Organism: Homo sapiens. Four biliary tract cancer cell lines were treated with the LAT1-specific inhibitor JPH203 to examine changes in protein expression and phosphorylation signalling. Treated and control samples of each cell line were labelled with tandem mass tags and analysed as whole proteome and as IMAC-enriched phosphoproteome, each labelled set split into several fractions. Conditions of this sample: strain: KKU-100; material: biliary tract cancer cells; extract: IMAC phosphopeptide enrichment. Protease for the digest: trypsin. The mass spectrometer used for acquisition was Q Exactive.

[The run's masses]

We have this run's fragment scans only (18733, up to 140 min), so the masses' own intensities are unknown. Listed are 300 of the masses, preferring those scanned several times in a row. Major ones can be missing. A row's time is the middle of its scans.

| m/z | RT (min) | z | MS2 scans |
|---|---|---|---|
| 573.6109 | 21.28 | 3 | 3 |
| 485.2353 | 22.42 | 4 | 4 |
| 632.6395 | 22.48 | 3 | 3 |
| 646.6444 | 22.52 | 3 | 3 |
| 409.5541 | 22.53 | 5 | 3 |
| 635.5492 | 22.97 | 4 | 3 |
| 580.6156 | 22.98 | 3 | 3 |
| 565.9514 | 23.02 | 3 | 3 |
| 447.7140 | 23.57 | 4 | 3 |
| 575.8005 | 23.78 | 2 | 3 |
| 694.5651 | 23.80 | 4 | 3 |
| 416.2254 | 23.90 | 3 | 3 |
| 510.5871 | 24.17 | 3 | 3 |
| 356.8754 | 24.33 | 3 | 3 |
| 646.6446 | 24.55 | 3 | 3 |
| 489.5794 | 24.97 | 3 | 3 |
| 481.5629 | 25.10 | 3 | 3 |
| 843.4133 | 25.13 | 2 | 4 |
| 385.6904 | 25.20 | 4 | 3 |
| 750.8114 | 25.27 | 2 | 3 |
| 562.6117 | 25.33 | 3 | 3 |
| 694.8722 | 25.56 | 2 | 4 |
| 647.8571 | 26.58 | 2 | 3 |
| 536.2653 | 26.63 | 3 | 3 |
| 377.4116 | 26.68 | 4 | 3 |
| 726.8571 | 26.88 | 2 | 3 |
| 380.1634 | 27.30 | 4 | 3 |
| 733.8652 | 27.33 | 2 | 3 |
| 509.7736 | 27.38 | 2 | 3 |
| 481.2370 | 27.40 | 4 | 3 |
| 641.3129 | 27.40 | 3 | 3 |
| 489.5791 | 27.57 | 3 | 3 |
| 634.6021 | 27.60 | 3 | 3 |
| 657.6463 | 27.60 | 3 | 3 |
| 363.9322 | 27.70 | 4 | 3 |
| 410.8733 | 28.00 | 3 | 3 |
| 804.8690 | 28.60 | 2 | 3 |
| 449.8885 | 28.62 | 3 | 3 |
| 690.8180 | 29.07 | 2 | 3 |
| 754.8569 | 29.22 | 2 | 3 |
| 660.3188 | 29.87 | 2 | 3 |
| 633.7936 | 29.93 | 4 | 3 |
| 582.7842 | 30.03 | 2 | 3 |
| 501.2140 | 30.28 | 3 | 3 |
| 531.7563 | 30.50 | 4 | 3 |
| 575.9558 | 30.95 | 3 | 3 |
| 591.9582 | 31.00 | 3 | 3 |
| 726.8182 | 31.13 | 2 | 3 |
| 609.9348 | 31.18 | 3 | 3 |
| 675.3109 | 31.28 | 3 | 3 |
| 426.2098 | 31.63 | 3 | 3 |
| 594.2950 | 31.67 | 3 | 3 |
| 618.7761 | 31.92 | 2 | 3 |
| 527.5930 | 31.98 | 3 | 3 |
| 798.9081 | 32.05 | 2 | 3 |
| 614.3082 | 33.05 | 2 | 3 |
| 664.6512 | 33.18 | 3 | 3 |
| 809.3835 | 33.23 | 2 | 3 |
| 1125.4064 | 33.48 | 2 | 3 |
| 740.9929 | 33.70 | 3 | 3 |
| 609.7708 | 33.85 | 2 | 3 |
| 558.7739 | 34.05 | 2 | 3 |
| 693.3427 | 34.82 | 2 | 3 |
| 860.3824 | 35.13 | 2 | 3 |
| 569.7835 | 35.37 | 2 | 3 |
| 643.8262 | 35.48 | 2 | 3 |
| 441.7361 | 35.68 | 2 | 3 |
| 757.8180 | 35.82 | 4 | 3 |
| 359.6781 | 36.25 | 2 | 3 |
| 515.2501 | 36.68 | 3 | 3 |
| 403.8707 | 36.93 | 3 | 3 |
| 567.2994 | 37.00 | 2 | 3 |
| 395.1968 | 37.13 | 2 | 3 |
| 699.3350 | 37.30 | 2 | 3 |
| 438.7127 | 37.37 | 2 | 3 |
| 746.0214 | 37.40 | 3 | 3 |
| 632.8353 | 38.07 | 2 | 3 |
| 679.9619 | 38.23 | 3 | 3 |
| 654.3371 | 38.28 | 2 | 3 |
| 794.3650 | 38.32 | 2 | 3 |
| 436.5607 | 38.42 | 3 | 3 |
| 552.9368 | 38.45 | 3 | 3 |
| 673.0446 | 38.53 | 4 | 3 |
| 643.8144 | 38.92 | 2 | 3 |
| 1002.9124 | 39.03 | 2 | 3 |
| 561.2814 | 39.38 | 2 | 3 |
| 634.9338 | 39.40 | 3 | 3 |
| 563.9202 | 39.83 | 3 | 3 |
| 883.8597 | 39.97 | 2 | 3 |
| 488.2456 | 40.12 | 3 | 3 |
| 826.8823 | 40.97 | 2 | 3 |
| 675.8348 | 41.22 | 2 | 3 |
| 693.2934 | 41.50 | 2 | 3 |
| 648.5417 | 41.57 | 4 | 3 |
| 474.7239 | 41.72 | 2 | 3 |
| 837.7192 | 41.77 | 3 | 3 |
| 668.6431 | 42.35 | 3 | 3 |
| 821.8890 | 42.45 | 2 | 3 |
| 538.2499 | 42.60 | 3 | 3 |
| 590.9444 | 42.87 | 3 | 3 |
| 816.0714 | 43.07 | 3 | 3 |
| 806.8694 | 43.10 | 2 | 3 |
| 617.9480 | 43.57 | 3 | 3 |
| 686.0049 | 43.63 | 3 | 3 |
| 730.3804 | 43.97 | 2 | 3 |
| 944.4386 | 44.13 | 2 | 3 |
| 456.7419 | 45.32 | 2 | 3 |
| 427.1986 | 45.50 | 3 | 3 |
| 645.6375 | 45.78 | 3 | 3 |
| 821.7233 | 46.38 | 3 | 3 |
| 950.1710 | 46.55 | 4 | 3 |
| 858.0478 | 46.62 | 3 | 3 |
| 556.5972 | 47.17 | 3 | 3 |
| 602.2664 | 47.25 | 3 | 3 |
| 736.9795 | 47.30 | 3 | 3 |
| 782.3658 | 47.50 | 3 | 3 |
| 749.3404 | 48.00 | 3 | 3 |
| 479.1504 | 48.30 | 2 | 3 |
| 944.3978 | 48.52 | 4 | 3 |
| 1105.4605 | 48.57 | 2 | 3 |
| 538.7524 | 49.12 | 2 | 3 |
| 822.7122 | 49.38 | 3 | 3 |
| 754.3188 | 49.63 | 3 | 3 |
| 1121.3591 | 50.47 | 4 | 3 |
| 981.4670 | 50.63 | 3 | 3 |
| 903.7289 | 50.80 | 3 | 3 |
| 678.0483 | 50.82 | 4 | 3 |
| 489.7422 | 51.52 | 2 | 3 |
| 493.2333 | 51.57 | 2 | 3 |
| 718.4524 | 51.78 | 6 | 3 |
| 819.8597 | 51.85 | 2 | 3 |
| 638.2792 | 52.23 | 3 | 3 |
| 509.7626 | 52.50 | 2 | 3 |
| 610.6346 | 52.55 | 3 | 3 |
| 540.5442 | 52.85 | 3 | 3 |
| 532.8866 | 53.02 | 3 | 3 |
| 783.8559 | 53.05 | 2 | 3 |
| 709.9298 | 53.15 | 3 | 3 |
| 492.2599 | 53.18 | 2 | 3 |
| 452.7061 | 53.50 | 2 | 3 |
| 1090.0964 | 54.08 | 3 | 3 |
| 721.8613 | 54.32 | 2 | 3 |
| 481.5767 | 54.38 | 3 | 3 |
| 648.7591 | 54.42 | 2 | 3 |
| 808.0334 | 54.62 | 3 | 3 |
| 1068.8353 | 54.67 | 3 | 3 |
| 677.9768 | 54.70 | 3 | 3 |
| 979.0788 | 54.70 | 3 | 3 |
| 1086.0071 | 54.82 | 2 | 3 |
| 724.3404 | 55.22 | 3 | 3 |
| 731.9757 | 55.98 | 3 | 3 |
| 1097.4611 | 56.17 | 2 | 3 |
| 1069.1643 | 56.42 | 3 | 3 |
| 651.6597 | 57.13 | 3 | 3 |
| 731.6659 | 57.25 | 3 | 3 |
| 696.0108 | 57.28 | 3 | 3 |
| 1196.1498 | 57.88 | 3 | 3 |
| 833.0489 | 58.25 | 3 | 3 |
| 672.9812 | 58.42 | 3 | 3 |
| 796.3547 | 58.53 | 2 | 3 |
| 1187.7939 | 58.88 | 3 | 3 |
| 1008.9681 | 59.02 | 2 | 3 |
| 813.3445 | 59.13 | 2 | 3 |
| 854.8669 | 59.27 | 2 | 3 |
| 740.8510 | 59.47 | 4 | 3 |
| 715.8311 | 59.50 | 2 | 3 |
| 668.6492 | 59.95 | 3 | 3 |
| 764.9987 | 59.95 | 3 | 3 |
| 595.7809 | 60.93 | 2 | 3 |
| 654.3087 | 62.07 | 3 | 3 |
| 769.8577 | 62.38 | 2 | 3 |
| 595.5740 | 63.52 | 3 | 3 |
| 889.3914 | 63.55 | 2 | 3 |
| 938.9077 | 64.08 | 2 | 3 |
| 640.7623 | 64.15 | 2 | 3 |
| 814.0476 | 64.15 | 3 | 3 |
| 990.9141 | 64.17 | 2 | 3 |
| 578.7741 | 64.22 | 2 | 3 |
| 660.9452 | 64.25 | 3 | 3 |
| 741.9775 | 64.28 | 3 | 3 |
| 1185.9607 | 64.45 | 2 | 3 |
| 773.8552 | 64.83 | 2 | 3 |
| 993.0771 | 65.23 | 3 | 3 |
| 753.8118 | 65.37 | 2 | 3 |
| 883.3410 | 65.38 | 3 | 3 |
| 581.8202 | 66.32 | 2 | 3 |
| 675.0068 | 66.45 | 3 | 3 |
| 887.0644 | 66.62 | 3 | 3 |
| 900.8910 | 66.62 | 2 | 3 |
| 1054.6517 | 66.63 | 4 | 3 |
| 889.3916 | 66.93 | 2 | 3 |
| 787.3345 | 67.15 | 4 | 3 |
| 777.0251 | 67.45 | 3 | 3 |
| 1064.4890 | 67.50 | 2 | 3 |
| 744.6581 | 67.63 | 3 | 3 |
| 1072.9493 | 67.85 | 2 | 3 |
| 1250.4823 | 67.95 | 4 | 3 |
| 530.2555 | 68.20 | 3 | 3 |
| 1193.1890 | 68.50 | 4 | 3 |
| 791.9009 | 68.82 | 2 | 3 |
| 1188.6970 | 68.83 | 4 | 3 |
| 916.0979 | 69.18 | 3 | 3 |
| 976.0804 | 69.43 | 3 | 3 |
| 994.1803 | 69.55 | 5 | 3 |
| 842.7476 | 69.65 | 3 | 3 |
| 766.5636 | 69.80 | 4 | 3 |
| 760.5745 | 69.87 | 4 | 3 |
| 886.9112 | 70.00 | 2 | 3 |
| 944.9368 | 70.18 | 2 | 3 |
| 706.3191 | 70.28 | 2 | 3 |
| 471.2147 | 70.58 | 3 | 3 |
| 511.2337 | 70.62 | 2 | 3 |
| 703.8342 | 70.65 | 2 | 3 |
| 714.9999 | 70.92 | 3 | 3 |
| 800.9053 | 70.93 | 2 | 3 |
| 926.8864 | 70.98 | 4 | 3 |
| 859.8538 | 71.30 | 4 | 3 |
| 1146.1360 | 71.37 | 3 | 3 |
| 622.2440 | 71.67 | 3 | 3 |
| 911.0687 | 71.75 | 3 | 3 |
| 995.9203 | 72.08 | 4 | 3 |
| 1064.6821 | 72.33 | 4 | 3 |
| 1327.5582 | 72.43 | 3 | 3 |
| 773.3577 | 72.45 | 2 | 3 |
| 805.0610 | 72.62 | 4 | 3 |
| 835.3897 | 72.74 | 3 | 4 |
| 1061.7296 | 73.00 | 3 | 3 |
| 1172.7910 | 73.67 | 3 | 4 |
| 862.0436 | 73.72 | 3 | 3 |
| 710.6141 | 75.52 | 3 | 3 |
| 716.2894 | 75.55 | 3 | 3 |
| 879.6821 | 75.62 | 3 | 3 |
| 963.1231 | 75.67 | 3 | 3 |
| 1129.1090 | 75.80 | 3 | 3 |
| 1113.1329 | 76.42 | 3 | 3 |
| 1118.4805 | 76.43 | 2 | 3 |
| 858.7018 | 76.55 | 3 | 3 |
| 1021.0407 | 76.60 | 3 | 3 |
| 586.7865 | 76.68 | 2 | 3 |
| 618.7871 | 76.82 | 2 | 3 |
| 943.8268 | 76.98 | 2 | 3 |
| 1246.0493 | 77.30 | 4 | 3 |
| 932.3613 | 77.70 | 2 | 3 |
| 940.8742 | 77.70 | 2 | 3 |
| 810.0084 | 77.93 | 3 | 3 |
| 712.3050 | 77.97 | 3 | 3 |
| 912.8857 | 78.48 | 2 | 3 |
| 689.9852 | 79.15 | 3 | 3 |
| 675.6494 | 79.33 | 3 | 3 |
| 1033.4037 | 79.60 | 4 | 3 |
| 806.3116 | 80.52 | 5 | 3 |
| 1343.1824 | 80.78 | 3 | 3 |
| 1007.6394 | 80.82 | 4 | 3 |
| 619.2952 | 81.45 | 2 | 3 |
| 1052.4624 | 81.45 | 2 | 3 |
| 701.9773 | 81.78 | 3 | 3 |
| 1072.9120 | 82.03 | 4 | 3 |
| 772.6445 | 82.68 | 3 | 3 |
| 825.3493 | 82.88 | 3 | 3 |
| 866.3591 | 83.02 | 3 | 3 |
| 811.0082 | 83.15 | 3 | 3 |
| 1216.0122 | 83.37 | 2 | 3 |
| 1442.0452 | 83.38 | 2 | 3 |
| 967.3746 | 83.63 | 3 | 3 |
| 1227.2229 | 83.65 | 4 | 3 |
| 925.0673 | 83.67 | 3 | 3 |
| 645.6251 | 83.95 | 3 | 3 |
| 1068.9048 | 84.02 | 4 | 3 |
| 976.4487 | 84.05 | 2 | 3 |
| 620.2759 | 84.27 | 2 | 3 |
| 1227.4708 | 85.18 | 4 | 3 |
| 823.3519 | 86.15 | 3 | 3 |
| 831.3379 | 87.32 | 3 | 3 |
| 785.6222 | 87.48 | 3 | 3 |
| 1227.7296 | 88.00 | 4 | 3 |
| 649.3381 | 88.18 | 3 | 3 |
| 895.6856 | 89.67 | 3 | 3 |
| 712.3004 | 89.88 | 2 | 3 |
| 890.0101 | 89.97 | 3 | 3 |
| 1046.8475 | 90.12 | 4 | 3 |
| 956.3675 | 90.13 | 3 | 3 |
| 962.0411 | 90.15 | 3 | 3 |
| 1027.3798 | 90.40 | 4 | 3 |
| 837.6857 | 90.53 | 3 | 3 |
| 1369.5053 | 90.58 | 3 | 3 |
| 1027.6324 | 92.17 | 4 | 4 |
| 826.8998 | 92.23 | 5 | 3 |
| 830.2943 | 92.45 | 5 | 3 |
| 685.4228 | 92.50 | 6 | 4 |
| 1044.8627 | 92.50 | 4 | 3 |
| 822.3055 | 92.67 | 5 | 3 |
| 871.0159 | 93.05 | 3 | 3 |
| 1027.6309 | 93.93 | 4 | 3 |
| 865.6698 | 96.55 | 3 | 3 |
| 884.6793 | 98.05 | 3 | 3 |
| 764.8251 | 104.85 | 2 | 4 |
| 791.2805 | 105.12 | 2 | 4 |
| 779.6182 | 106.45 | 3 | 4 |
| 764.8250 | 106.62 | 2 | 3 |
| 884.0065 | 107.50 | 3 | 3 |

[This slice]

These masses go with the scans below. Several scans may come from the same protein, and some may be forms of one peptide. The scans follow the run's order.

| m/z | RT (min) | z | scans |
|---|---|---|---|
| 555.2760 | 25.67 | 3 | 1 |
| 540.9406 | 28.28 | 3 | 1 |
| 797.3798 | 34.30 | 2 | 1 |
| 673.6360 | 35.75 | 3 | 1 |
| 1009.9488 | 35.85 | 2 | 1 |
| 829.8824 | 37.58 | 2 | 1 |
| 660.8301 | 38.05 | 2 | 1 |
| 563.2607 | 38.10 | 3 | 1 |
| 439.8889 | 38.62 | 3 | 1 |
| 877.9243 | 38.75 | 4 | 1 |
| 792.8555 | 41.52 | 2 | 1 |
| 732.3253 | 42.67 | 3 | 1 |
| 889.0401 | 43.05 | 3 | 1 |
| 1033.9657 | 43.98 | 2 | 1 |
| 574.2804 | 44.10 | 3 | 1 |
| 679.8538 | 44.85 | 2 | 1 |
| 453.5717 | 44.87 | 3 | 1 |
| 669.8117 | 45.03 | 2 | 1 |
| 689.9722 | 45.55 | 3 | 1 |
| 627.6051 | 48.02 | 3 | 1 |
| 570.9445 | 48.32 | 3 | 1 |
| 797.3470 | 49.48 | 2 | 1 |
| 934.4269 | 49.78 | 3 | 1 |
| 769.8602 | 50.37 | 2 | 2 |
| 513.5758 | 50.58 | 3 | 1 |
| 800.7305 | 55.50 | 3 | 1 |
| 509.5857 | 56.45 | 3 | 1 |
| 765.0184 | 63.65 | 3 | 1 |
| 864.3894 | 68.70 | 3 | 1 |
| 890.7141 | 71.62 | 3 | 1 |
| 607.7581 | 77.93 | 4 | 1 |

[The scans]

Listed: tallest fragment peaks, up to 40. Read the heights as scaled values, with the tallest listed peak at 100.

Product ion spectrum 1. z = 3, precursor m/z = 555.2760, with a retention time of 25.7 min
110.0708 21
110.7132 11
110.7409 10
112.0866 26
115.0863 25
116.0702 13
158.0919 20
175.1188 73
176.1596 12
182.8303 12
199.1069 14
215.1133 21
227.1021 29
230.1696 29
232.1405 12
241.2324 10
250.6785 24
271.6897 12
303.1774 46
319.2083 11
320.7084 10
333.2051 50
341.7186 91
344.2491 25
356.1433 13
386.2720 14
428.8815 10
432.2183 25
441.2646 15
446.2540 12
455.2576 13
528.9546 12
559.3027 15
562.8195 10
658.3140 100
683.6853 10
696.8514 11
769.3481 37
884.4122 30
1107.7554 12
Best match: (+229.16)-RRGT(+79.97)PEPEEAGR, secure
Assigned peaks: 112.09: Imm-R-NH3; 158.09: y1-NH3; 175.12: y1; 199.11: int(PE-CO); 215.11: y2-NH3; 227.10: int(PE); 230.17: intact tag; 232.14: y2; 271.69: b2++; 303.18: y3; 341.72: b4-H3PO4++; 356.14: int(EPE); 386.27: b1; 432.22: y4; 658.31: y6; 769.35: y7-H2O; 884.41: y8

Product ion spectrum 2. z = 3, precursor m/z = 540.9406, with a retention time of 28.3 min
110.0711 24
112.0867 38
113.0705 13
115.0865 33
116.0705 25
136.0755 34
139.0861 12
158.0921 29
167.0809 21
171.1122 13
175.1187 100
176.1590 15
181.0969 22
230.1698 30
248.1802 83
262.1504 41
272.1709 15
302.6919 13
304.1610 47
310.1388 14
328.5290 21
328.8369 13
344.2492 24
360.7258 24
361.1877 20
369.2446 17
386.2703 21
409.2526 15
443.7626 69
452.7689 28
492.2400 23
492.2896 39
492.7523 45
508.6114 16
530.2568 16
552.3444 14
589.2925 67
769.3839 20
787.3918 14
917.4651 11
Best match: (+229.16)-RPS(+79.97)PSRTPEER, uncertain or (+229.16)-RPSPSRT(+79.97)PEER, outside chance or (+229.16)-RPSPS(+79.97)RTPEER, outside chance
Positional isomers that this scan does not fully resolve.
Assigned peaks (best match): 112.09: Imm-R-NH3; 158.09: y1-NH3; 175.12: y1; 230.17: intact tag; 304.16: y2; 386.27: b1; 530.26: y4; 552.34: b3-H3PO4

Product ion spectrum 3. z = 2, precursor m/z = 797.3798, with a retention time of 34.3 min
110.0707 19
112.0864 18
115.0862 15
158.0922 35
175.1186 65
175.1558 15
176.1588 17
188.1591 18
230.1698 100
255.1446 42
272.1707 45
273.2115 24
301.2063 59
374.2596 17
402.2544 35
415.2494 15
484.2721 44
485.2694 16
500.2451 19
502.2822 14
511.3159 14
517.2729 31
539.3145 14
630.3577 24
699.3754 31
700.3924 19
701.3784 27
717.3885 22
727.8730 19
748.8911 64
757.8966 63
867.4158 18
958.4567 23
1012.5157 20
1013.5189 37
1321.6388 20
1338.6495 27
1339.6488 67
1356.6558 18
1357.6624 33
Best match: (+229.16)-ATHGS(+79.97)NSLPSSAR, favoured or (+229.16)-ATHGSNS(+79.97)LPSSAR, outside chance
Positional isomers that this scan does not fully resolve.
Assigned peaks (best match): 110.07: Imm-H; 112.09: Imm-R-NH3; 158.09: y1-NH3; 175.12: y1; 230.17: intact tag; 273.21: a1; 301.21: b1; 374.26: a2; 402.25: b2; 500.25: y5-NH3; 511.32: a3; 517.27: y5; 539.31: b3; 630.36: y6; 699.38: y7-H2O; 717.39: y7

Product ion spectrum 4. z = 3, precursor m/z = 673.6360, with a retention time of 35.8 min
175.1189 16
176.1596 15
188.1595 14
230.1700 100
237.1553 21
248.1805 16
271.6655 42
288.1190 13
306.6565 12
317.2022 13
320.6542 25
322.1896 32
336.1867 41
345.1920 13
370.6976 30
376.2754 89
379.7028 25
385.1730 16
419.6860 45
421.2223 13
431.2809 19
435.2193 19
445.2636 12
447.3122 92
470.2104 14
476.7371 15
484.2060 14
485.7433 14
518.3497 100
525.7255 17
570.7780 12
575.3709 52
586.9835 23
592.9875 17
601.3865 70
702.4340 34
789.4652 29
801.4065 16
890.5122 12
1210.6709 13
Best match: (+229.16)-SRS(+79.97)ES(+79.97)ETSTM(+15.99)AAK(+229.16), probable
Assigned peaks: 230.17: intact tag; 237.16: b2++; 271.67: b3-H3PO4++; 317.20: b1; 320.65: b3++; 336.19: b4-H3PO4++; 376.28: y1; 385.17: b4++; 419.69: b5-H3PO4++; 447.31: y2; 484.21: b6-H3PO4++; 518.35: y3; 601.39: y4-CH4SO; 702.43: y5-CH4SO; 789.47: y6-CH4SO; 890.51: y7-CH4SO

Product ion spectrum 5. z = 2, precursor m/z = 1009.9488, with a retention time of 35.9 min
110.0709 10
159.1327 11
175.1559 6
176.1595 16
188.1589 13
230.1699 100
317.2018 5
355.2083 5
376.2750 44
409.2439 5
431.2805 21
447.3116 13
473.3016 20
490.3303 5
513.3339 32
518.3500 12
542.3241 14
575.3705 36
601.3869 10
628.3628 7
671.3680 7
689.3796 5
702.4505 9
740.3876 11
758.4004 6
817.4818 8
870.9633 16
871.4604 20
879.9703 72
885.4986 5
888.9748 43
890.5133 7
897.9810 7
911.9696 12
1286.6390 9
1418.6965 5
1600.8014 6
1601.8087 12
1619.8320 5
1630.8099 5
Best match: (+229.16)-SRSES(+79.97)ETS(+79.97)TM(+15.99)AAK(+229.16), outside chance or (+229.16)-SRSES(+79.97)ETST(+79.97)M(+15.99)AAK(+229.16), outside chance or (+229.16)-SRSES(+79.97)ET(+79.97)STM(+15.99)AAK(+229.16), outside chance or (+229.16)-SRSESET(+79.97)S(+79.97)TM(+15.99)AAK(+229.16), outside chance
Positional isomers that this scan does not fully resolve.
Assigned peaks (best match): 230.17: intact tag; 317.20: b1; 376.28: y1; 447.31: y2; 473.30: b2; 518.35: y3; 542.32: b3-H2O; 601.39: y4-CH4SO; 671.37: b4-H2O; 689.38: b4; 758.40: b5-H3PO4

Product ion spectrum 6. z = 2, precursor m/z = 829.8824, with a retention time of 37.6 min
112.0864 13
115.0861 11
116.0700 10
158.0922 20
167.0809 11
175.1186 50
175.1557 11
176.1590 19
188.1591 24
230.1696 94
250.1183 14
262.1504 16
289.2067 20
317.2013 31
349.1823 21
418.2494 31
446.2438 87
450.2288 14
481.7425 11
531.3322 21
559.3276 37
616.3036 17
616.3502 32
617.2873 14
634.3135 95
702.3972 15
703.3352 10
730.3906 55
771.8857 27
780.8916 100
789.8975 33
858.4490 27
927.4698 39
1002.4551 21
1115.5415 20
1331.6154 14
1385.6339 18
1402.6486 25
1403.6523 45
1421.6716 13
Best match: (+229.16)-SELGNQS(+79.97)PSTSSR, secure
Assigned peaks: 112.09: Imm-R-NH3; 158.09: y1-NH3; 175.12: y1; 230.17: intact tag; 262.15: y2; 289.21: a1; 317.20: b1; 349.18: y3; 418.25: a2; 446.24: b2; 450.23: y4; 531.33: a3; 559.33: b3; 616.30: y6-H2O; 616.35: b4; 617.29: y6-NH3; 634.31: y6; 702.40: a5; 703.34: y7-H3PO4; 730.39: b5; 780.89: prec-H3PO4++; 858.45: b6; 927.47: b7-H3PO4; 1002.46: y10-H3PO4; 1115.54: y11-H3PO4

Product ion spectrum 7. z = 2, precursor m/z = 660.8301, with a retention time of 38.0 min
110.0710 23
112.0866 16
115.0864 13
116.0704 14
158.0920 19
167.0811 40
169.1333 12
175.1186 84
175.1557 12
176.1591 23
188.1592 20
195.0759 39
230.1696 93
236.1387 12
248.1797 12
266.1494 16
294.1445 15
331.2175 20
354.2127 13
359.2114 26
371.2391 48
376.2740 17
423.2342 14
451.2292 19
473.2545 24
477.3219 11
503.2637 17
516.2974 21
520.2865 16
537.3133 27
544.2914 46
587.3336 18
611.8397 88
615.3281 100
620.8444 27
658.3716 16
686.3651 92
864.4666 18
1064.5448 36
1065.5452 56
Best match: (+229.16)-ENAAAPS(+79.97)PVR, secure
Assigned peaks: 112.09: Imm-R-NH3; 158.09: y1-NH3; 175.12: y1; 230.17: intact tag; 331.22: a1; 354.21: y3-NH3; 359.21: b1; 371.24: y3; 473.25: b2; 516.30: a3; 537.31: y5-H3PO4; 544.29: b3; 587.33: a4; 611.84: prec-H3PO4++; 615.33: b4; 658.37: a5; 686.37: b5; 864.47: y9-H3PO4

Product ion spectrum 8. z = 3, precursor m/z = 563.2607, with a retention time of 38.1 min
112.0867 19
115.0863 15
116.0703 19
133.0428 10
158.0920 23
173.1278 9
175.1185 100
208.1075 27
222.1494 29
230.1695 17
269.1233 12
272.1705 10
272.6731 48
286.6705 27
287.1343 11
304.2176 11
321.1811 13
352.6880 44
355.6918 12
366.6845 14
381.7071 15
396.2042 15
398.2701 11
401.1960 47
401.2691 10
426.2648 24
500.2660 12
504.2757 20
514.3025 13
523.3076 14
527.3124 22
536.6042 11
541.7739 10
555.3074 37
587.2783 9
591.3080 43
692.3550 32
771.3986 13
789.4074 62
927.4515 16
Best match: (+229.16)-GREC(+57.02)S(+79.97)PTSSLER, secure
Assigned peaks: 112.09: Imm-R-NH3; 133.04: Imm-C(cam); 158.09: y1-NH3; 175.12: y1; 222.15: b2++; 230.17: intact tag; 286.67: b3++; 287.13: y2-NH3; 366.68: b4++; 401.20: b5-H3PO4++; 426.26: b2-NH3; 504.28: y4; 555.31: b3-NH3; 587.28: b9-H3PO4++; 591.31: y5; 692.36: y6; 771.40: y7-H2O; 789.41: y7

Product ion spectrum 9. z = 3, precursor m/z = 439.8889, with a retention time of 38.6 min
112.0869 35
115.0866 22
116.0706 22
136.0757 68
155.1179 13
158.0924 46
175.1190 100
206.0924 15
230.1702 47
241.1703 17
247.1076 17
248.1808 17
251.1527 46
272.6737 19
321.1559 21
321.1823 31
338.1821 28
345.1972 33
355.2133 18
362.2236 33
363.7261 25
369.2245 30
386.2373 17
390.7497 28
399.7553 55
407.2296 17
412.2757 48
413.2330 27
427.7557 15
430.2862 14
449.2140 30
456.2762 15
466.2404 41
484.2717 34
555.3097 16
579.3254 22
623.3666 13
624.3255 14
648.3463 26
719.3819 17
Best match: (+229.16)-DRAS(+79.97)LQYR, secure
Assigned peaks: 112.09: Imm-R-NH3; 136.08: Imm-Y; 158.09: y1-NH3; 175.12: y1; 230.17: intact tag; 251.15: b2++; 321.16: y2-NH3; 321.18: b4-H3PO4++; 338.18: y2; 345.20: b1; 407.23: prec-H3PO4+++; 449.21: y3-NH3; 466.24: y3; 484.27: b2-NH3; 555.31: b3-NH3; 579.33: y4; 648.35: y5-H3PO4; 719.38: y6-H3PO4

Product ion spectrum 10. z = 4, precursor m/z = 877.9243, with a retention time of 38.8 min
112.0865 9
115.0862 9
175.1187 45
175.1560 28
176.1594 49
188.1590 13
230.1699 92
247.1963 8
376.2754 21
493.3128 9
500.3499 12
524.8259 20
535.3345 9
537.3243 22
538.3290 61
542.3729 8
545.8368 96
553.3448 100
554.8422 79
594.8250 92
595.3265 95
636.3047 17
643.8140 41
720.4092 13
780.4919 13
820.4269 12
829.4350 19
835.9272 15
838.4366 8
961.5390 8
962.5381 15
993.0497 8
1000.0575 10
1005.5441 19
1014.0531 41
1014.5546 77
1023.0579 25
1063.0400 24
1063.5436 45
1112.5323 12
Best match: unknown

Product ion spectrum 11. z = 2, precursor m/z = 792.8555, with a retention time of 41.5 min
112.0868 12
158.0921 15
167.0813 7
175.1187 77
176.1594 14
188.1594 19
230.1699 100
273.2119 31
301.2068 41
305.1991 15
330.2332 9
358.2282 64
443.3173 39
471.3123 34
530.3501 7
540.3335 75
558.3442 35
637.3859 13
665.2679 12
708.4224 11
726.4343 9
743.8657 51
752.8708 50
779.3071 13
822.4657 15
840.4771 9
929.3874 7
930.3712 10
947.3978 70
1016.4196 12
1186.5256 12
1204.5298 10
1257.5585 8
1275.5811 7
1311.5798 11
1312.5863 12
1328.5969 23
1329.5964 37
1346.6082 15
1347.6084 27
Best match: (+229.16)-AGLS(+79.97)PANC(+57.02)QSDR, secure
Assigned peaks: 112.09: Imm-R-NH3; 158.09: y1-NH3; 175.12: y1; 230.17: intact tag; 273.21: a1; 301.21: b1; 330.23: a2; 358.23: b2; 443.32: a3; 471.31: b3; 540.33: b4-H3PO4; 637.39: b5-H3PO4; 665.27: y5; 708.42: b6-H3PO4; 743.87: prec-H3PO4++; 779.31: y6; 822.47: b7-H3PO4; 929.39: y8-H2O; 930.37: y8-NH3; 947.40: y8; 1016.42: y9-H3PO4; 1186.53: y11-H3PO4

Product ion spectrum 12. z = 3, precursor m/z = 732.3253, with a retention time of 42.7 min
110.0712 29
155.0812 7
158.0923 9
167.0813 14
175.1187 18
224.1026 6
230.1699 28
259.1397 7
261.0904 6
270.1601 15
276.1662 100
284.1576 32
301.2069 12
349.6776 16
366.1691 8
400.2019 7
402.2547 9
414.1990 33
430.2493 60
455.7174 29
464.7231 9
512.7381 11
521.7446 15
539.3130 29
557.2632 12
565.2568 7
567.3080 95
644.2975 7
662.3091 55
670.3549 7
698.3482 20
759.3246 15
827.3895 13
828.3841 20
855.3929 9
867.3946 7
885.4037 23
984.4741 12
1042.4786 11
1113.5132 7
Best match: (+229.16)-AEHMETNAVGPS(+79.97)PSSDTR, secure
Assigned peaks: 110.07: Imm-H; 155.08: int(GP); 158.09: y1-NH3; 175.12: y1; 230.17: intact tag; 259.14: y2-NH3; 261.09: int(ME); 276.17: y2; 284.16: b3++; 301.21: b1; 349.68: b4++; 366.17: y7-H3PO4++; 402.25: a2; 414.20: b5++; 430.25: b2; 455.72: b6-H2O++; 464.72: b6++; 512.74: b7-H2O++; 521.74: b7++; 539.31: a3; 557.26: b8++; 565.26: y5; 567.31: b3; 644.30: y6-H2O; 662.31: y6; 670.35: a4; 698.35: b4; 827.39: b5; 828.38: y8-H3PO4; 885.40: y9-H3PO4; 984.47: y10-H3PO4; 1042.48: b7; 1113.51: b8

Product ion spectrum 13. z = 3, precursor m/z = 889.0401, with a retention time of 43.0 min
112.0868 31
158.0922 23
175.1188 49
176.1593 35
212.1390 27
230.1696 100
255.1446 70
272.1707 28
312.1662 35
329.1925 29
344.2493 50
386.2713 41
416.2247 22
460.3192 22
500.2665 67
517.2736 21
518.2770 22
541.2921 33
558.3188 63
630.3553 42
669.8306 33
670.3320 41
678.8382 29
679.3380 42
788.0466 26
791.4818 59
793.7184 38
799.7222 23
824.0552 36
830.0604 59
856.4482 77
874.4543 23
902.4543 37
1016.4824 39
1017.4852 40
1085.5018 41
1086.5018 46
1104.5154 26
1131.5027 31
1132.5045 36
Best match: (+229.16)-RGDSQEC(+57.02)S(+79.97)PRS(+79.97)C(+57.02)PELTSGPR, secure
Assigned peaks: 112.09: Imm-R-NH3; 158.09: y1-NH3; 175.12: y1; 230.17: intact tag; 255.14: y2-NH3; 272.17: y2; 312.17: y3-NH3; 329.19: y3; 386.27: b1; 416.22: y4; 517.27: y5; 541.29: b3-NH3; 558.32: b3; 630.36: y6; 669.83: y12-H3PO4++; 670.33: y12-H3PO4++ M+1; 856.45: y8; 874.45: a6; 902.45: b6; 1016.48: y9; 1017.49: y9 M+1; 1085.50: y10-H3PO4; 1086.50: y10-H3PO4 M+1; 1131.50: b8-H3PO4; 1132.50: b8-H3PO4 M+1

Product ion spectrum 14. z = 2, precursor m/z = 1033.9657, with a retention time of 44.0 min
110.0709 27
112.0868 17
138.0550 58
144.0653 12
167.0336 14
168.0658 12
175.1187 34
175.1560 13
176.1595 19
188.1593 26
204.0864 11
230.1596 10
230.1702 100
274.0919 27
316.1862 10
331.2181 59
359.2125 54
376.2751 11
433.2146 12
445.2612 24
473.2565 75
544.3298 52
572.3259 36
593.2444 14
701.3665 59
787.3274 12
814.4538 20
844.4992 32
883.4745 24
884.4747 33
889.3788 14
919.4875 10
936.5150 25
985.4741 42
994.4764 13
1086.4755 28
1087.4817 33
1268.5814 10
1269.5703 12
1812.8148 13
Best match: (+229.16)-ENVELS(+79.97)PTTGHC(+57.02)NSGR, secure
Assigned peaks: 110.07: Imm-H; 112.09: Imm-R-NH3; 175.12: y1; 230.17: intact tag; 331.22: a1; 359.21: b1; 433.21: y4; 445.26: a2; 473.26: b2; 544.33: a3; 572.33: b3; 593.24: y5; 701.37: b4; 787.33: y7; 814.45: b5; 883.47: b6-H3PO4; 1086.48: y10; 1087.48: y10 M+1; 1268.58: y12-H3PO4

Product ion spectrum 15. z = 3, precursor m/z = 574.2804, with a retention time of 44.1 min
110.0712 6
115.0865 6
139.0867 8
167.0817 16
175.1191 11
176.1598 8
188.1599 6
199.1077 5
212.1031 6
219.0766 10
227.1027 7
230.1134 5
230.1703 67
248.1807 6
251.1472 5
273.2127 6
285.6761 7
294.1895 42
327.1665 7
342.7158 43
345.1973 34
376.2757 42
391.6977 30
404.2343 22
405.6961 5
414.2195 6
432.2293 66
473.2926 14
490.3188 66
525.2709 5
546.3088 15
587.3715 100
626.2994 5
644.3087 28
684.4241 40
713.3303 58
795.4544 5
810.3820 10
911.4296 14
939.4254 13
Best match: (+229.16)-DSPDS(+79.97)PEPPNK(+229.16), secure
Assigned peaks: 199.11: int(PE-CO); 212.10: int(PN); 227.10: int(PE); 230.17: intact tag; 285.68: y3-NH3++; 294.19: y3++; 342.72: y4++; 345.20: b1; 376.28: y1; 404.23: a2; 414.22: b2-H2O; 432.23: b2; 473.29: y2-NH3; 490.32: y2; 587.37: y3; 626.30: b4-H2O; 644.31: b4; 684.42: y4; 713.33: b5-H3PO4; 795.45: y5-H2O; 810.38: b6-H3PO4; 939.43: b7-H3PO4

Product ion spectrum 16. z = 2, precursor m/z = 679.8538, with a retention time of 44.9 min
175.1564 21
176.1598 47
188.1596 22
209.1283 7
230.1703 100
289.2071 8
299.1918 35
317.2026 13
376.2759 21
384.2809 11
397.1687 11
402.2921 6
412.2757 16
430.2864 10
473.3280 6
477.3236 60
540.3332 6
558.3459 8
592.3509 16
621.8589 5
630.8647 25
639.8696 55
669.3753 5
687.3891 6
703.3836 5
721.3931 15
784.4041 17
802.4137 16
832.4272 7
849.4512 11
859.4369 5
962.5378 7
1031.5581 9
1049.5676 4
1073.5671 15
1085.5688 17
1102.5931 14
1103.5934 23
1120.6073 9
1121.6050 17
Best match: (+229.16)-S(+79.97)IQEDTK(+229.16), secure
Assigned peaks: 230.17: intact tag; 376.28: y1; 397.17: b1; 412.28: b2-H3PO4; 477.32: y2; 540.33: b3-H3PO4; 592.35: y3; 630.86: prec-H3PO4++; 669.38: b4-H3PO4; 703.38: y4-H2O; 721.39: y4; 784.40: b5-H3PO4; 832.43: y5-NH3; 849.45: y5; 962.54: y6

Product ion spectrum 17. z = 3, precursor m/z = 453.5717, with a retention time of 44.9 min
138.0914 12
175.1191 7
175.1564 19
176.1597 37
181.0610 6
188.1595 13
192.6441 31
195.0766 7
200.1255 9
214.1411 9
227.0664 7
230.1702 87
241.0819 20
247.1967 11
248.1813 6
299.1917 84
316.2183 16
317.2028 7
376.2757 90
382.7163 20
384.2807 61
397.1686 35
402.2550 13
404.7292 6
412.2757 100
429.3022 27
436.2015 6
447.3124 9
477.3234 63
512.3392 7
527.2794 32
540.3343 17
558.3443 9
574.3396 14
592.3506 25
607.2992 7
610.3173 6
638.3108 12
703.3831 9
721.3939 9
The same neutral mass as scan 16, at another charge and at about the same time. Recurring here: that scan's b1, y1, y2, y3 and y4.
Best match: (+229.16)-S(+79.97)IQEDTK(+229.16), secure
Assigned peaks: 230.17: intact tag; 376.28: y1; 397.17: b1; 412.28: b2-H3PO4; 477.32: y2; 540.33: b3-H3PO4; 574.34: y3-H2O; 592.35: y3; 610.32: a3; 638.31: b3; 703.38: y4-H2O; 721.39: y4

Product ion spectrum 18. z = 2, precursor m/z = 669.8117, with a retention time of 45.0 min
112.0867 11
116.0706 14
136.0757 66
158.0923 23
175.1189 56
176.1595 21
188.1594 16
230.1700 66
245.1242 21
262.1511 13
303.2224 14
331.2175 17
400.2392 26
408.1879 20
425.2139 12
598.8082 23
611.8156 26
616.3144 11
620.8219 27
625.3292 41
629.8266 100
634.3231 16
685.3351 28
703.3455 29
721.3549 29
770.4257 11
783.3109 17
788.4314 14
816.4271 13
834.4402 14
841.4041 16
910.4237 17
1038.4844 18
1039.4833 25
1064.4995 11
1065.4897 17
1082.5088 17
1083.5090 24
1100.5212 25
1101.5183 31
Best match: (+229.16)-TS(+79.97)SESIYSR, secure
Assigned peaks: 112.09: Imm-R-NH3; 136.08: Imm-Y; 158.09: y1-NH3; 175.12: y1; 230.17: intact tag; 245.12: y2-NH3; 262.15: y2; 303.22: a1; 331.22: b1; 400.24: b2-H3PO4; 408.19: y3-NH3; 425.21: y3; 616.31: b4-H3PO4; 620.82: prec-H3PO4++; 625.33: y5; 703.35: b5-H3PO4; 783.31: b5-H2O; 816.43: b6-H3PO4; 841.40: y7; 910.42: y8-H3PO4

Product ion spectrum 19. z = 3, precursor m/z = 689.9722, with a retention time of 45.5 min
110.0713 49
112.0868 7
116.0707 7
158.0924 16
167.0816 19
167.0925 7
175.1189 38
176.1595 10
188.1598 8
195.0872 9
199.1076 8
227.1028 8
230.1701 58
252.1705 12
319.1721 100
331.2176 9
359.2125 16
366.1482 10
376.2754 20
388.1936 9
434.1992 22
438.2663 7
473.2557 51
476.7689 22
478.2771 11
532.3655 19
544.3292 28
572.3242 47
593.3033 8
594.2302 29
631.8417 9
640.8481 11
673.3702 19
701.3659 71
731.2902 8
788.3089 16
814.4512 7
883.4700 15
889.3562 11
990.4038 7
Compared with scan 14, this peptide measures about 0.98 Da heavier. Shared peaks include that scan's b1, b2, b3, b4, b5 and y1. Moved by the same mass: that scan's y4 to 434.20, y5 to 594.23, y7 to 788.31.
Best match: (+229.16)-ENVELSPT(+79.97)TGHC(+57.02)N(+0.98)SGR, favoured
Assigned peaks: 110.07: Imm-H; 112.09: Imm-R-NH3; 158.09: y1-NH3; 167.09: int(GH-CO); 175.12: y1; 195.09: int(GH); 230.17: intact tag; 319.17: y3; 331.22: a1; 359.21: b1; 366.15: y6++; 434.20: y4; 473.26: b2; 544.33: a3; 572.32: b3; 594.23: y5; 673.37: a4; 701.37: b4; 731.29: y6; 788.31: y7; 814.45: b5; 883.47: b6-H2O; 889.36: y8

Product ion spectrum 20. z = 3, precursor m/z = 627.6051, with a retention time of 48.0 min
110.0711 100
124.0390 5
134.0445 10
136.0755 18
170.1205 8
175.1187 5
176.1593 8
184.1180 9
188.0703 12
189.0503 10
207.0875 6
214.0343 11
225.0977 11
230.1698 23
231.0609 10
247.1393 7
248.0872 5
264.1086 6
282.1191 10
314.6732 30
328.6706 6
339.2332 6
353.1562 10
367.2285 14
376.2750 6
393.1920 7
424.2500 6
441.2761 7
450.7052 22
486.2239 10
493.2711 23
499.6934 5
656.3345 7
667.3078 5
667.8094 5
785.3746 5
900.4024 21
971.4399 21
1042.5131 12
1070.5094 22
Best match: (+229.16)-HGS(+79.97)YEDAVHSGALND, secure
Assigned peaks: 110.07: Imm-H; 134.04: y1; 136.08: Imm-Y; 184.12: b1++; 207.09: int(HS-H2O); 225.10: int(HS); 230.17: intact tag; 231.06: y2-NH3; 247.14: b3-H3PO4++; 248.09: y2; 264.11: int(HSG-H2O); 282.12: int(HSG); 328.67: b4-H3PO4++; 339.23: a1; 353.16: int(HSGA); 367.23: b1; 393.19: b5-H3PO4++; 424.25: b2; 450.71: b6-H3PO4++; 486.22: b7-H3PO4++; 493.27: b3-H3PO4; 499.69: b6++; 656.33: b4-H3PO4; 785.37: b5-H3PO4; 900.40: b6-H3PO4; 971.44: b7-H3PO4; 1070.51: b8-H3PO4

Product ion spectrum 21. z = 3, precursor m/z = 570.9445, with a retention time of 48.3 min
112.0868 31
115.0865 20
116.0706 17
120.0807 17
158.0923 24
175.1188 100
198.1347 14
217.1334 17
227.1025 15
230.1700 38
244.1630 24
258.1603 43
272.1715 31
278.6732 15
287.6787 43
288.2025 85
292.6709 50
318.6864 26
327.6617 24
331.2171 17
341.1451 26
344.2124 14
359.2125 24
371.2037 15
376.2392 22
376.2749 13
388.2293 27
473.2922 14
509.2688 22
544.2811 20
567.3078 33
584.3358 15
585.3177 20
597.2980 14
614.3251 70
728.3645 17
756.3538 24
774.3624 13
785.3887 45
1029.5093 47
Best match: (+229.16)-ERS(+79.97)PFGNPENVR, secure
Assigned peaks: 112.09: Imm-R-NH3; 120.08: Imm-F; 158.09: y1-NH3; 175.12: y1; 227.10: int(PE); 230.17: intact tag; 258.16: b2++; 292.67: b3-H3PO4++; 331.22: a1; 341.15: int(NPE); 359.21: b1; 371.20: y3-NH3; 388.23: y3; 584.34: b3-H3PO4; 597.30: y5-NH3; 614.33: y5; 728.36: y6; 785.39: y7; 1029.51: y9

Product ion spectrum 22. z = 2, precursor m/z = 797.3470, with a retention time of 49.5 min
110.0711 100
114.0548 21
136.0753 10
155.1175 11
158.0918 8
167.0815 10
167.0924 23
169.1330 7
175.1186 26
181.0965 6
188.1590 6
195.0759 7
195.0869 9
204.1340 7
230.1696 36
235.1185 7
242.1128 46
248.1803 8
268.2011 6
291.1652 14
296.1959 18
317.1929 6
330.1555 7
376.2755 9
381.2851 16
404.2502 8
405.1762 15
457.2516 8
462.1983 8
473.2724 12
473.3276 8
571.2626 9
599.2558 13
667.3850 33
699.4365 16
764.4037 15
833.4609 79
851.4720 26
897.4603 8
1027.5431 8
Best match: (+42.01)-AQYGHPS(+79.97)PLGM(+15.99)AAR, secure
Assigned peaks: 110.07: Imm-H; 114.05: b1; 136.08: Imm-Y; 158.09: y1-NH3; 175.12: y1; 242.11: b2; 317.19: y3; 405.18: b3; 457.25: y5-CH4SO; 462.20: b4; 571.26: a5; 599.26: b5; 667.39: y7-CH4SO; 897.46: y9-H3PO4

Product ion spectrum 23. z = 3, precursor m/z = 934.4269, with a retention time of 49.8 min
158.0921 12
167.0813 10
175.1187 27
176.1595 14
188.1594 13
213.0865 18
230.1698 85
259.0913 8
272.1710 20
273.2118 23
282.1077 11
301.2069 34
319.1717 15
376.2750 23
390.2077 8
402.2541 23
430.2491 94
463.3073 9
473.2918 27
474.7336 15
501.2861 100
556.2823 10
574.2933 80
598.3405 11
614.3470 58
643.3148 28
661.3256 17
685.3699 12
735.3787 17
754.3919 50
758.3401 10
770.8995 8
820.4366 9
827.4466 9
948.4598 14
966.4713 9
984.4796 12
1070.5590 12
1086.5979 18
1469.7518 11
Best match: (+229.16)-AEAPSS(+79.97)PDVAPAGK(+229.16)EDS(+79.97)PSASGR, probable
Assigned peaks: 158.09: y1-NH3; 175.12: y1; 213.09: int(PD); 230.17: intact tag; 273.21: a1; 301.21: b1; 319.17: y3; 390.21: y4; 402.25: a2; 430.25: b2; 473.29: a3; 501.29: b3; 556.28: y6-H2O; 574.29: y6; 598.34: b4; 643.31: y7-H3PO4; 685.37: b5; 735.38: y13-H3PO4++; 754.39: b6-H3PO4; 758.34: y8-H3PO4; 770.90: y14-H3PO4++; 820.44: y15-H3PO4++; 827.45: int(PAGK(+229.16)ED); 966.47: b8-H3PO4; 1469.75: y13-H3PO4

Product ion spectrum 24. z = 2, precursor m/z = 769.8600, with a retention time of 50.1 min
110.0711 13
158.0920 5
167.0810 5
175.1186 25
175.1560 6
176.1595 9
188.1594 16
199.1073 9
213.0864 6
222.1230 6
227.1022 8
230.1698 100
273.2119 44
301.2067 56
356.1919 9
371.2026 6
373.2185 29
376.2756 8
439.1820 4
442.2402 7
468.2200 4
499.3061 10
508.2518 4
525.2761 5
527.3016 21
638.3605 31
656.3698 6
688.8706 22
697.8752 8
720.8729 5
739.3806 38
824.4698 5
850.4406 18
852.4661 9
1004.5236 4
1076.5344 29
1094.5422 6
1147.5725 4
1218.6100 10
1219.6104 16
Best match: (+229.16)-APEPDLM(+15.99)S(+79.97)PTR, secure
Assigned peaks: 158.09: y1-NH3; 175.12: y1; 199.11: int(PT); 213.09: int(PD); 227.10: int(PE); 230.17: intact tag; 273.21: a1; 301.21: b1; 356.19: y3-NH3; 373.22: y3; 439.18: int(PEPD); 442.24: y4-H3PO4; 499.31: a3; 527.30: b3; 720.87: prec-H3PO4++; 739.38: b5; 824.47: a6; 852.47: b6

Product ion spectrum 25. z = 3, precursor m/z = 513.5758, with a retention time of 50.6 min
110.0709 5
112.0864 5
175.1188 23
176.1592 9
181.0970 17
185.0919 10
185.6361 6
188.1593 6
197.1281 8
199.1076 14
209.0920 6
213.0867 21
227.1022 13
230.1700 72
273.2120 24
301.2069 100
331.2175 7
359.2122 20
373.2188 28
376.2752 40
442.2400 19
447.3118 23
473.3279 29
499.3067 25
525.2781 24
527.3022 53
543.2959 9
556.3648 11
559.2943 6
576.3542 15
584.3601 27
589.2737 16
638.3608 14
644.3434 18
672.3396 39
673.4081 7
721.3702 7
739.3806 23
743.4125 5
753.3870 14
The same neutral mass as scan 24, at another charge and at about the same time. The peaks in common include scan 24's b1, b3, b5, y1 and y3.
Best match: (+229.16)-APEPDLM(+15.99)S(+79.97)PTR, secure
Assigned peaks: 112.09: Imm-R-NH3; 175.12: y1; 230.17: intact tag; 273.21: a1; 301.21: b1; 373.22: y3; 442.24: y4-H3PO4; 499.31: a3; 527.30: b3; 589.27: y5-H3PO4; 721.37: b5-H2O; 739.38: b5

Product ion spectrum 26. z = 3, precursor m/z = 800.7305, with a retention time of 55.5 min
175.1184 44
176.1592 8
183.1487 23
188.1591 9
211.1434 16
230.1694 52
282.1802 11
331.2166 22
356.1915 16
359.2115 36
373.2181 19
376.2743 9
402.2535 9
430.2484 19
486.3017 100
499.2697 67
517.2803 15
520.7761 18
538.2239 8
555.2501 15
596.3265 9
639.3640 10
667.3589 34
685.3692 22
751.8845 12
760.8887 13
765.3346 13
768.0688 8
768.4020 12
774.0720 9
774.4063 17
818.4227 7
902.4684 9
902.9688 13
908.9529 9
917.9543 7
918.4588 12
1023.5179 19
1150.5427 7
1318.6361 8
Best match: (+229.16)-EAS(+79.97)PAPLAQGEPGREDLPTR, probable
Assigned peaks: 175.12: y1; 183.15: int(PL-CO); 211.14: int(PL); 230.17: intact tag; 282.18: int(APL); 331.22: a1; 356.19: y3-NH3; 359.21: b1; 373.22: y3; 402.25: a2; 430.25: b2; 486.30: y4; 499.27: b3-H3PO4; 520.78: y9++; 555.25: int(PGRED); 596.33: b4-H3PO4; 667.36: b5-H3PO4; 760.89: y14-H2O++; 765.33: b5; 768.07: prec-H3PO4+++; 768.40: prec-H3PO4+++ M+1; 818.42: y15++; 902.47: y17++; 902.97: y17++ M+1; 908.95: b16-H3PO4++; 1023.52: y9-NH3

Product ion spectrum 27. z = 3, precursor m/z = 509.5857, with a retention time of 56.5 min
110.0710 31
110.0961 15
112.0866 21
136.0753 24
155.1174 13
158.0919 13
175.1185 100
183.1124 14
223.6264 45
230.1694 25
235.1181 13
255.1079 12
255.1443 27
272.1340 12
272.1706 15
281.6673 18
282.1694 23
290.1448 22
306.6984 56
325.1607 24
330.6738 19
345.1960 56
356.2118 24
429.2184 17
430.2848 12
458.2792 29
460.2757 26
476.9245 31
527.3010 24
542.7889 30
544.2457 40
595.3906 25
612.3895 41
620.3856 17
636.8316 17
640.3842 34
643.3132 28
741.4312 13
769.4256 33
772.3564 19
Best match: (+229.16)-DLS(+79.97)LEVDRDR, secure
Assigned peaks: 112.09: Imm-R-NH3; 158.09: y1-NH3; 175.12: y1; 223.63: y3++; 230.17: intact tag; 272.13: y2-H2O; 290.14: y2; 330.67: y5++; 345.20: b1; 429.22: y3-NH3; 430.28: a2; 458.28: b2; 476.92: prec-H3PO4+++; 527.30: b3-H3PO4; 542.79: y9-H3PO4++; 544.25: y4-NH3; 640.38: b4-H3PO4; 643.31: y5-NH3; 769.43: b5-H3PO4; 772.36: y6-NH3

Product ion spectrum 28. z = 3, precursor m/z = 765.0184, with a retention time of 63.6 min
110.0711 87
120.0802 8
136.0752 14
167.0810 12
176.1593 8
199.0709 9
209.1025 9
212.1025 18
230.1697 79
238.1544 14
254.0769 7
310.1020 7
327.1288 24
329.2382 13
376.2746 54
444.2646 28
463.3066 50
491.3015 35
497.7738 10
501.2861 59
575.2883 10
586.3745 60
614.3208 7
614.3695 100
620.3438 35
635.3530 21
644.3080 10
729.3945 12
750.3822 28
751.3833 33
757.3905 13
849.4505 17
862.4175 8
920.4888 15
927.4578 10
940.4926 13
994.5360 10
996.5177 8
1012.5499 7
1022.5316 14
Best match: (+229.16)-SEES(+79.97)LTS(+79.97)LHAVDGDSK(+229.16), favoured or (+229.16)-SEES(+79.97)LT(+79.97)SLHAVDGDSK(+229.16), outside chance or (+229.16)-SEESLT(+79.97)S(+79.97)LHAVDGDSK(+229.16), outside chance
Positional isomers that this scan does not fully resolve.
Assigned peaks (best match): 110.07: Imm-H; 230.17: intact tag; 376.27: y1; 463.31: y2; 575.29: b3; 635.35: y4; 644.31: b4-H3PO4; 750.38: y5; 757.39: b5-H3PO4; 849.45: y6; 920.49: y7

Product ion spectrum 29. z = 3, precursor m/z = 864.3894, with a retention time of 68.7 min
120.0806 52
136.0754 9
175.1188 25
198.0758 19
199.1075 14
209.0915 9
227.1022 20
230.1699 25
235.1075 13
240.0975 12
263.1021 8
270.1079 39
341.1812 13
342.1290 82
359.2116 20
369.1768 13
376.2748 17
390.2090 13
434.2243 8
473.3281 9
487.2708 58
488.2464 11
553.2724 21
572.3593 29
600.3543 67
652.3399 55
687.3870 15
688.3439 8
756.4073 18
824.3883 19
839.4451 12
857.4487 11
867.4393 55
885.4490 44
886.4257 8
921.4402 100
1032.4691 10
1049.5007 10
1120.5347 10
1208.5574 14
Best match: (+229.16)-EQISS(+79.97)EPEDFAQPGDVYSQR, probable
Assigned peaks: 120.08: Imm-F; 136.08: Imm-Y; 175.12: y1; 199.11: int(EP-CO); 209.09: int(EP-H2O); 227.10: int(EP); 230.17: intact tag; 235.11: int(DF-CO); 263.10: int(DF); 270.11: int(PGD); 342.13: int(PED); 359.21: b1; 369.18: int(PGDV); 390.21: y3; 487.27: b2; 553.27: y4; 572.36: a3; 600.35: b3; 652.34: y5; 687.39: b4; 756.41: b5-H3PO4; 824.39: y7; 885.45: b6-H3PO4; 921.44: y8; 1032.47: y9-NH3; 1049.50: y9; 1120.53: y10

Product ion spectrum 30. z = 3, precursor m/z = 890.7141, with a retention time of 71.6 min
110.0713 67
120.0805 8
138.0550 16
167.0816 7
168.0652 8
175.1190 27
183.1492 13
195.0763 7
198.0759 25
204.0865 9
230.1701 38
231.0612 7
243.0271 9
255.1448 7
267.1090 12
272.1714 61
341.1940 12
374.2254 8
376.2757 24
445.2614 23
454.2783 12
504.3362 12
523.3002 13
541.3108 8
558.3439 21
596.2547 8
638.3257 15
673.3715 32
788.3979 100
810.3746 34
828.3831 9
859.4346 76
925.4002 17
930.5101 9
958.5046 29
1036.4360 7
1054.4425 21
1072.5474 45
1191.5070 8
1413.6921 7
Best match: (+229.16)-GSALDDAVNPLHEN(+0.98)GDDS(+79.97)LS(+79.97)PR picked at isotope +1, favoured or (+229.16)-GSALDDAVNPLHENGDDS(+79.97)LS(+79.97)PR picked at isotope +2, outside chance
The 1 Da shift has two readings: isotope or deamidation.
Assigned peaks (best match): 110.07: Imm-H; 175.12: y1; 230.17: intact tag; 231.06: int(DD); 255.14: y2-NH3; 267.11: int(HE); 272.17: y2; 341.19: y3-H3PO4; 374.23: b2; 445.26: b3; 454.28: y4-H3PO4; 558.34: b4; 673.37: b5; 788.40: b6; 859.43: b7; 930.51: a8; 958.50: b8; 1072.55: b9

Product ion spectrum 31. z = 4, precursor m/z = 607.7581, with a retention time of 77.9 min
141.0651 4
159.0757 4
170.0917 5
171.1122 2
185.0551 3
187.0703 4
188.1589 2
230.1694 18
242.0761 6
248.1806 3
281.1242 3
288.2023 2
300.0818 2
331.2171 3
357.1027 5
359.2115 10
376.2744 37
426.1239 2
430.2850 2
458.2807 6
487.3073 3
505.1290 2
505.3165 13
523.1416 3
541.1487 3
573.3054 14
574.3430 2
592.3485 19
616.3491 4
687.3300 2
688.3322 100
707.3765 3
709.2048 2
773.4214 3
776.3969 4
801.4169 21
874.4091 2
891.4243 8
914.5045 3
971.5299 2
Best match: (+229.16)-EVDDILGEGS(+79.97)DDS(+79.97)DSEK(+229.16), secure
Assigned peaks: 159.08: int(GE-CO); 171.11: int(LG); 187.07: int(GE); 230.17: intact tag; 331.22: a1; 359.21: b1; 376.27: y1; 430.29: a2; 458.28: b2; 487.31: y2-H2O; 505.32: y2; 573.31: b3; 574.34: y3-H2O; 592.35: y3; 688.33: b4; 707.38: y4; 773.42: a5; 776.40: y5-H3PO4; 801.42: b5; 891.42: y6-H3PO4; 914.50: b6; 971.53: b7

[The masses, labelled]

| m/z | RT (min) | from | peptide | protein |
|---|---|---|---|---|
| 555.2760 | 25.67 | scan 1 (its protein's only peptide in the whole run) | (+229.16)-RRGT(+79.97)PEPEEAGR | ZBTB47 (rests on one peptide) |
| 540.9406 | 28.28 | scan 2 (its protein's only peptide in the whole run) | (+229.16)-RPS(+79.97)PSRTPEER (site uncertain) | NFRKB (rests on one peptide) |
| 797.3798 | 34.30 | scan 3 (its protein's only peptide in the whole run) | (+229.16)-ATHGS(+79.97)NSLPSSAR (site uncertain) | DLG5 (rests on one peptide) |
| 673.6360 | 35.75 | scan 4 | (+229.16)-SRS(+79.97)ES(+79.97)ETSTM(+15.99)AAK(+229.16) | ARK2N |
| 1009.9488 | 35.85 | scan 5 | (+229.16)-SRSES(+79.97)ETS(+79.97)TM(+15.99)AAK(+229.16) (only a guess) | ARK2N, if the peptide is right |
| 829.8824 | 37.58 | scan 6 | (+229.16)-SELGNQS(+79.97)PSTSSR | TOR1AIP1 |
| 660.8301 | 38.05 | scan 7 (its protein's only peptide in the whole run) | (+229.16)-ENAAAPS(+79.97)PVR | PALM (rests on one peptide) |
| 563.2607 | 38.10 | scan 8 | (+229.16)-GREC(+57.02)S(+79.97)PTSSLER | PHRF1 |
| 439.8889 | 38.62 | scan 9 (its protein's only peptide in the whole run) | (+229.16)-DRAS(+79.97)LQYR | LEMD3 (rests on one peptide) |
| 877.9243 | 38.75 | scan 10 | not assigned | - |
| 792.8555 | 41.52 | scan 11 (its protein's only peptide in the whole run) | (+229.16)-AGLS(+79.97)PANC(+57.02)QSDR | BMS1 (rests on one peptide) |
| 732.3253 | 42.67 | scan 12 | (+229.16)-AEHMETNAVGPS(+79.97)PSSDTR | MPRIP |
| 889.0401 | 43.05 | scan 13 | (+229.16)-RGDSQEC(+57.02)S(+79.97)PRS(+79.97)C(+57.02)PELTSGPR | CHAF1A |
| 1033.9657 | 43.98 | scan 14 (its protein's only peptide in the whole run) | (+229.16)-ENVELS(+79.97)PTTGHC(+57.02)NSGR | NF1 (rests on one peptide) |
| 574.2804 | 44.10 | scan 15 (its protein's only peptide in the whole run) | (+229.16)-DSPDS(+79.97)PEPPNK(+229.16) | INTS13 (rests on one peptide) |
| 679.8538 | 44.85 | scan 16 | (+229.16)-S(+79.97)IQEDTK(+229.16) | EHBP1 |
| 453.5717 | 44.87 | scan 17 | (+229.16)-S(+79.97)IQEDTK(+229.16) | EHBP1 |
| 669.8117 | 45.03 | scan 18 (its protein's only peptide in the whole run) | (+229.16)-TS(+79.97)SESIYSR | ABLIM1 (rests on one peptide) |
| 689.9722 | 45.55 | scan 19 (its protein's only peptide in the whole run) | (+229.16)-ENVELSPT(+79.97)TGHC(+57.02)N(+0.98)SGR (uncertain) | NF1, if the peptide is right (rests on one peptide) |
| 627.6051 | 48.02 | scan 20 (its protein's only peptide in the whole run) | (+229.16)-HGS(+79.97)YEDAVHSGALND | TCP1 (rests on one peptide) |
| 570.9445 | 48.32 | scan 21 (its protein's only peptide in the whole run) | (+229.16)-ERS(+79.97)PFGNPENVR | DOCK6 (rests on one peptide) |
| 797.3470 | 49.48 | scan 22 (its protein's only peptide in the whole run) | (+42.01)-AQYGHPS(+79.97)PLGM(+15.99)AAR | UBASH3B (rests on one peptide) |
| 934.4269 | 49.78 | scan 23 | (+229.16)-AEAPSS(+79.97)PDVAPAGK(+229.16)EDS(+79.97)PSASGR | PHRF1 |
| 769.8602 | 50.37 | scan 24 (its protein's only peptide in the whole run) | (+229.16)-APEPDLM(+15.99)S(+79.97)PTR | DOCK5 (rests on one peptide) |
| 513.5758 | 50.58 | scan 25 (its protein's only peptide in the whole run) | (+229.16)-APEPDLM(+15.99)S(+79.97)PTR | DOCK5 (rests on one peptide) |
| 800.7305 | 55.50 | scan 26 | (+229.16)-EAS(+79.97)PAPLAQGEPGREDLPTR | PHRF1 |
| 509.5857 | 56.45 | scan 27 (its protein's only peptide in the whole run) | (+229.16)-DLS(+79.97)LEVDRDR | UBR5 (rests on one peptide) |
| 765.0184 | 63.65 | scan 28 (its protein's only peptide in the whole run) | (+229.16)-SEES(+79.97)LTS(+79.97)LHAVDGDSK(+229.16) (site uncertain) | ARHGAP32 (rests on one peptide) |
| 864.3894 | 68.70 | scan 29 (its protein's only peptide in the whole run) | (+229.16)-EQISS(+79.97)EPEDFAQPGDVYSQR | ZNF407 (rests on one peptide) |
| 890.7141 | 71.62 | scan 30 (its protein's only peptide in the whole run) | (+229.16)-GSALDDAVNPLHEN(+0.98)GDDS(+79.97)LS(+79.97)PR picked at isotope +1 (uncertain) | PHF20 (rests on one peptide) |
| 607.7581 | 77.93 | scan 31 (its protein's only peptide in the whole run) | (+229.16)-EVDDILGEGS(+79.97)DDS(+79.97)DSEK(+229.16) | CTDP1 (rests on one peptide) |

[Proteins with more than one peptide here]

- Scans 8, 23 and 26: 3 peptides of PHD and RING finger domain-containing protein 1 (PHRF1, Q9P1Y6). These scans cover residues 1120-1131, 1200-1219 and 1355-1377 of its 1649 residues.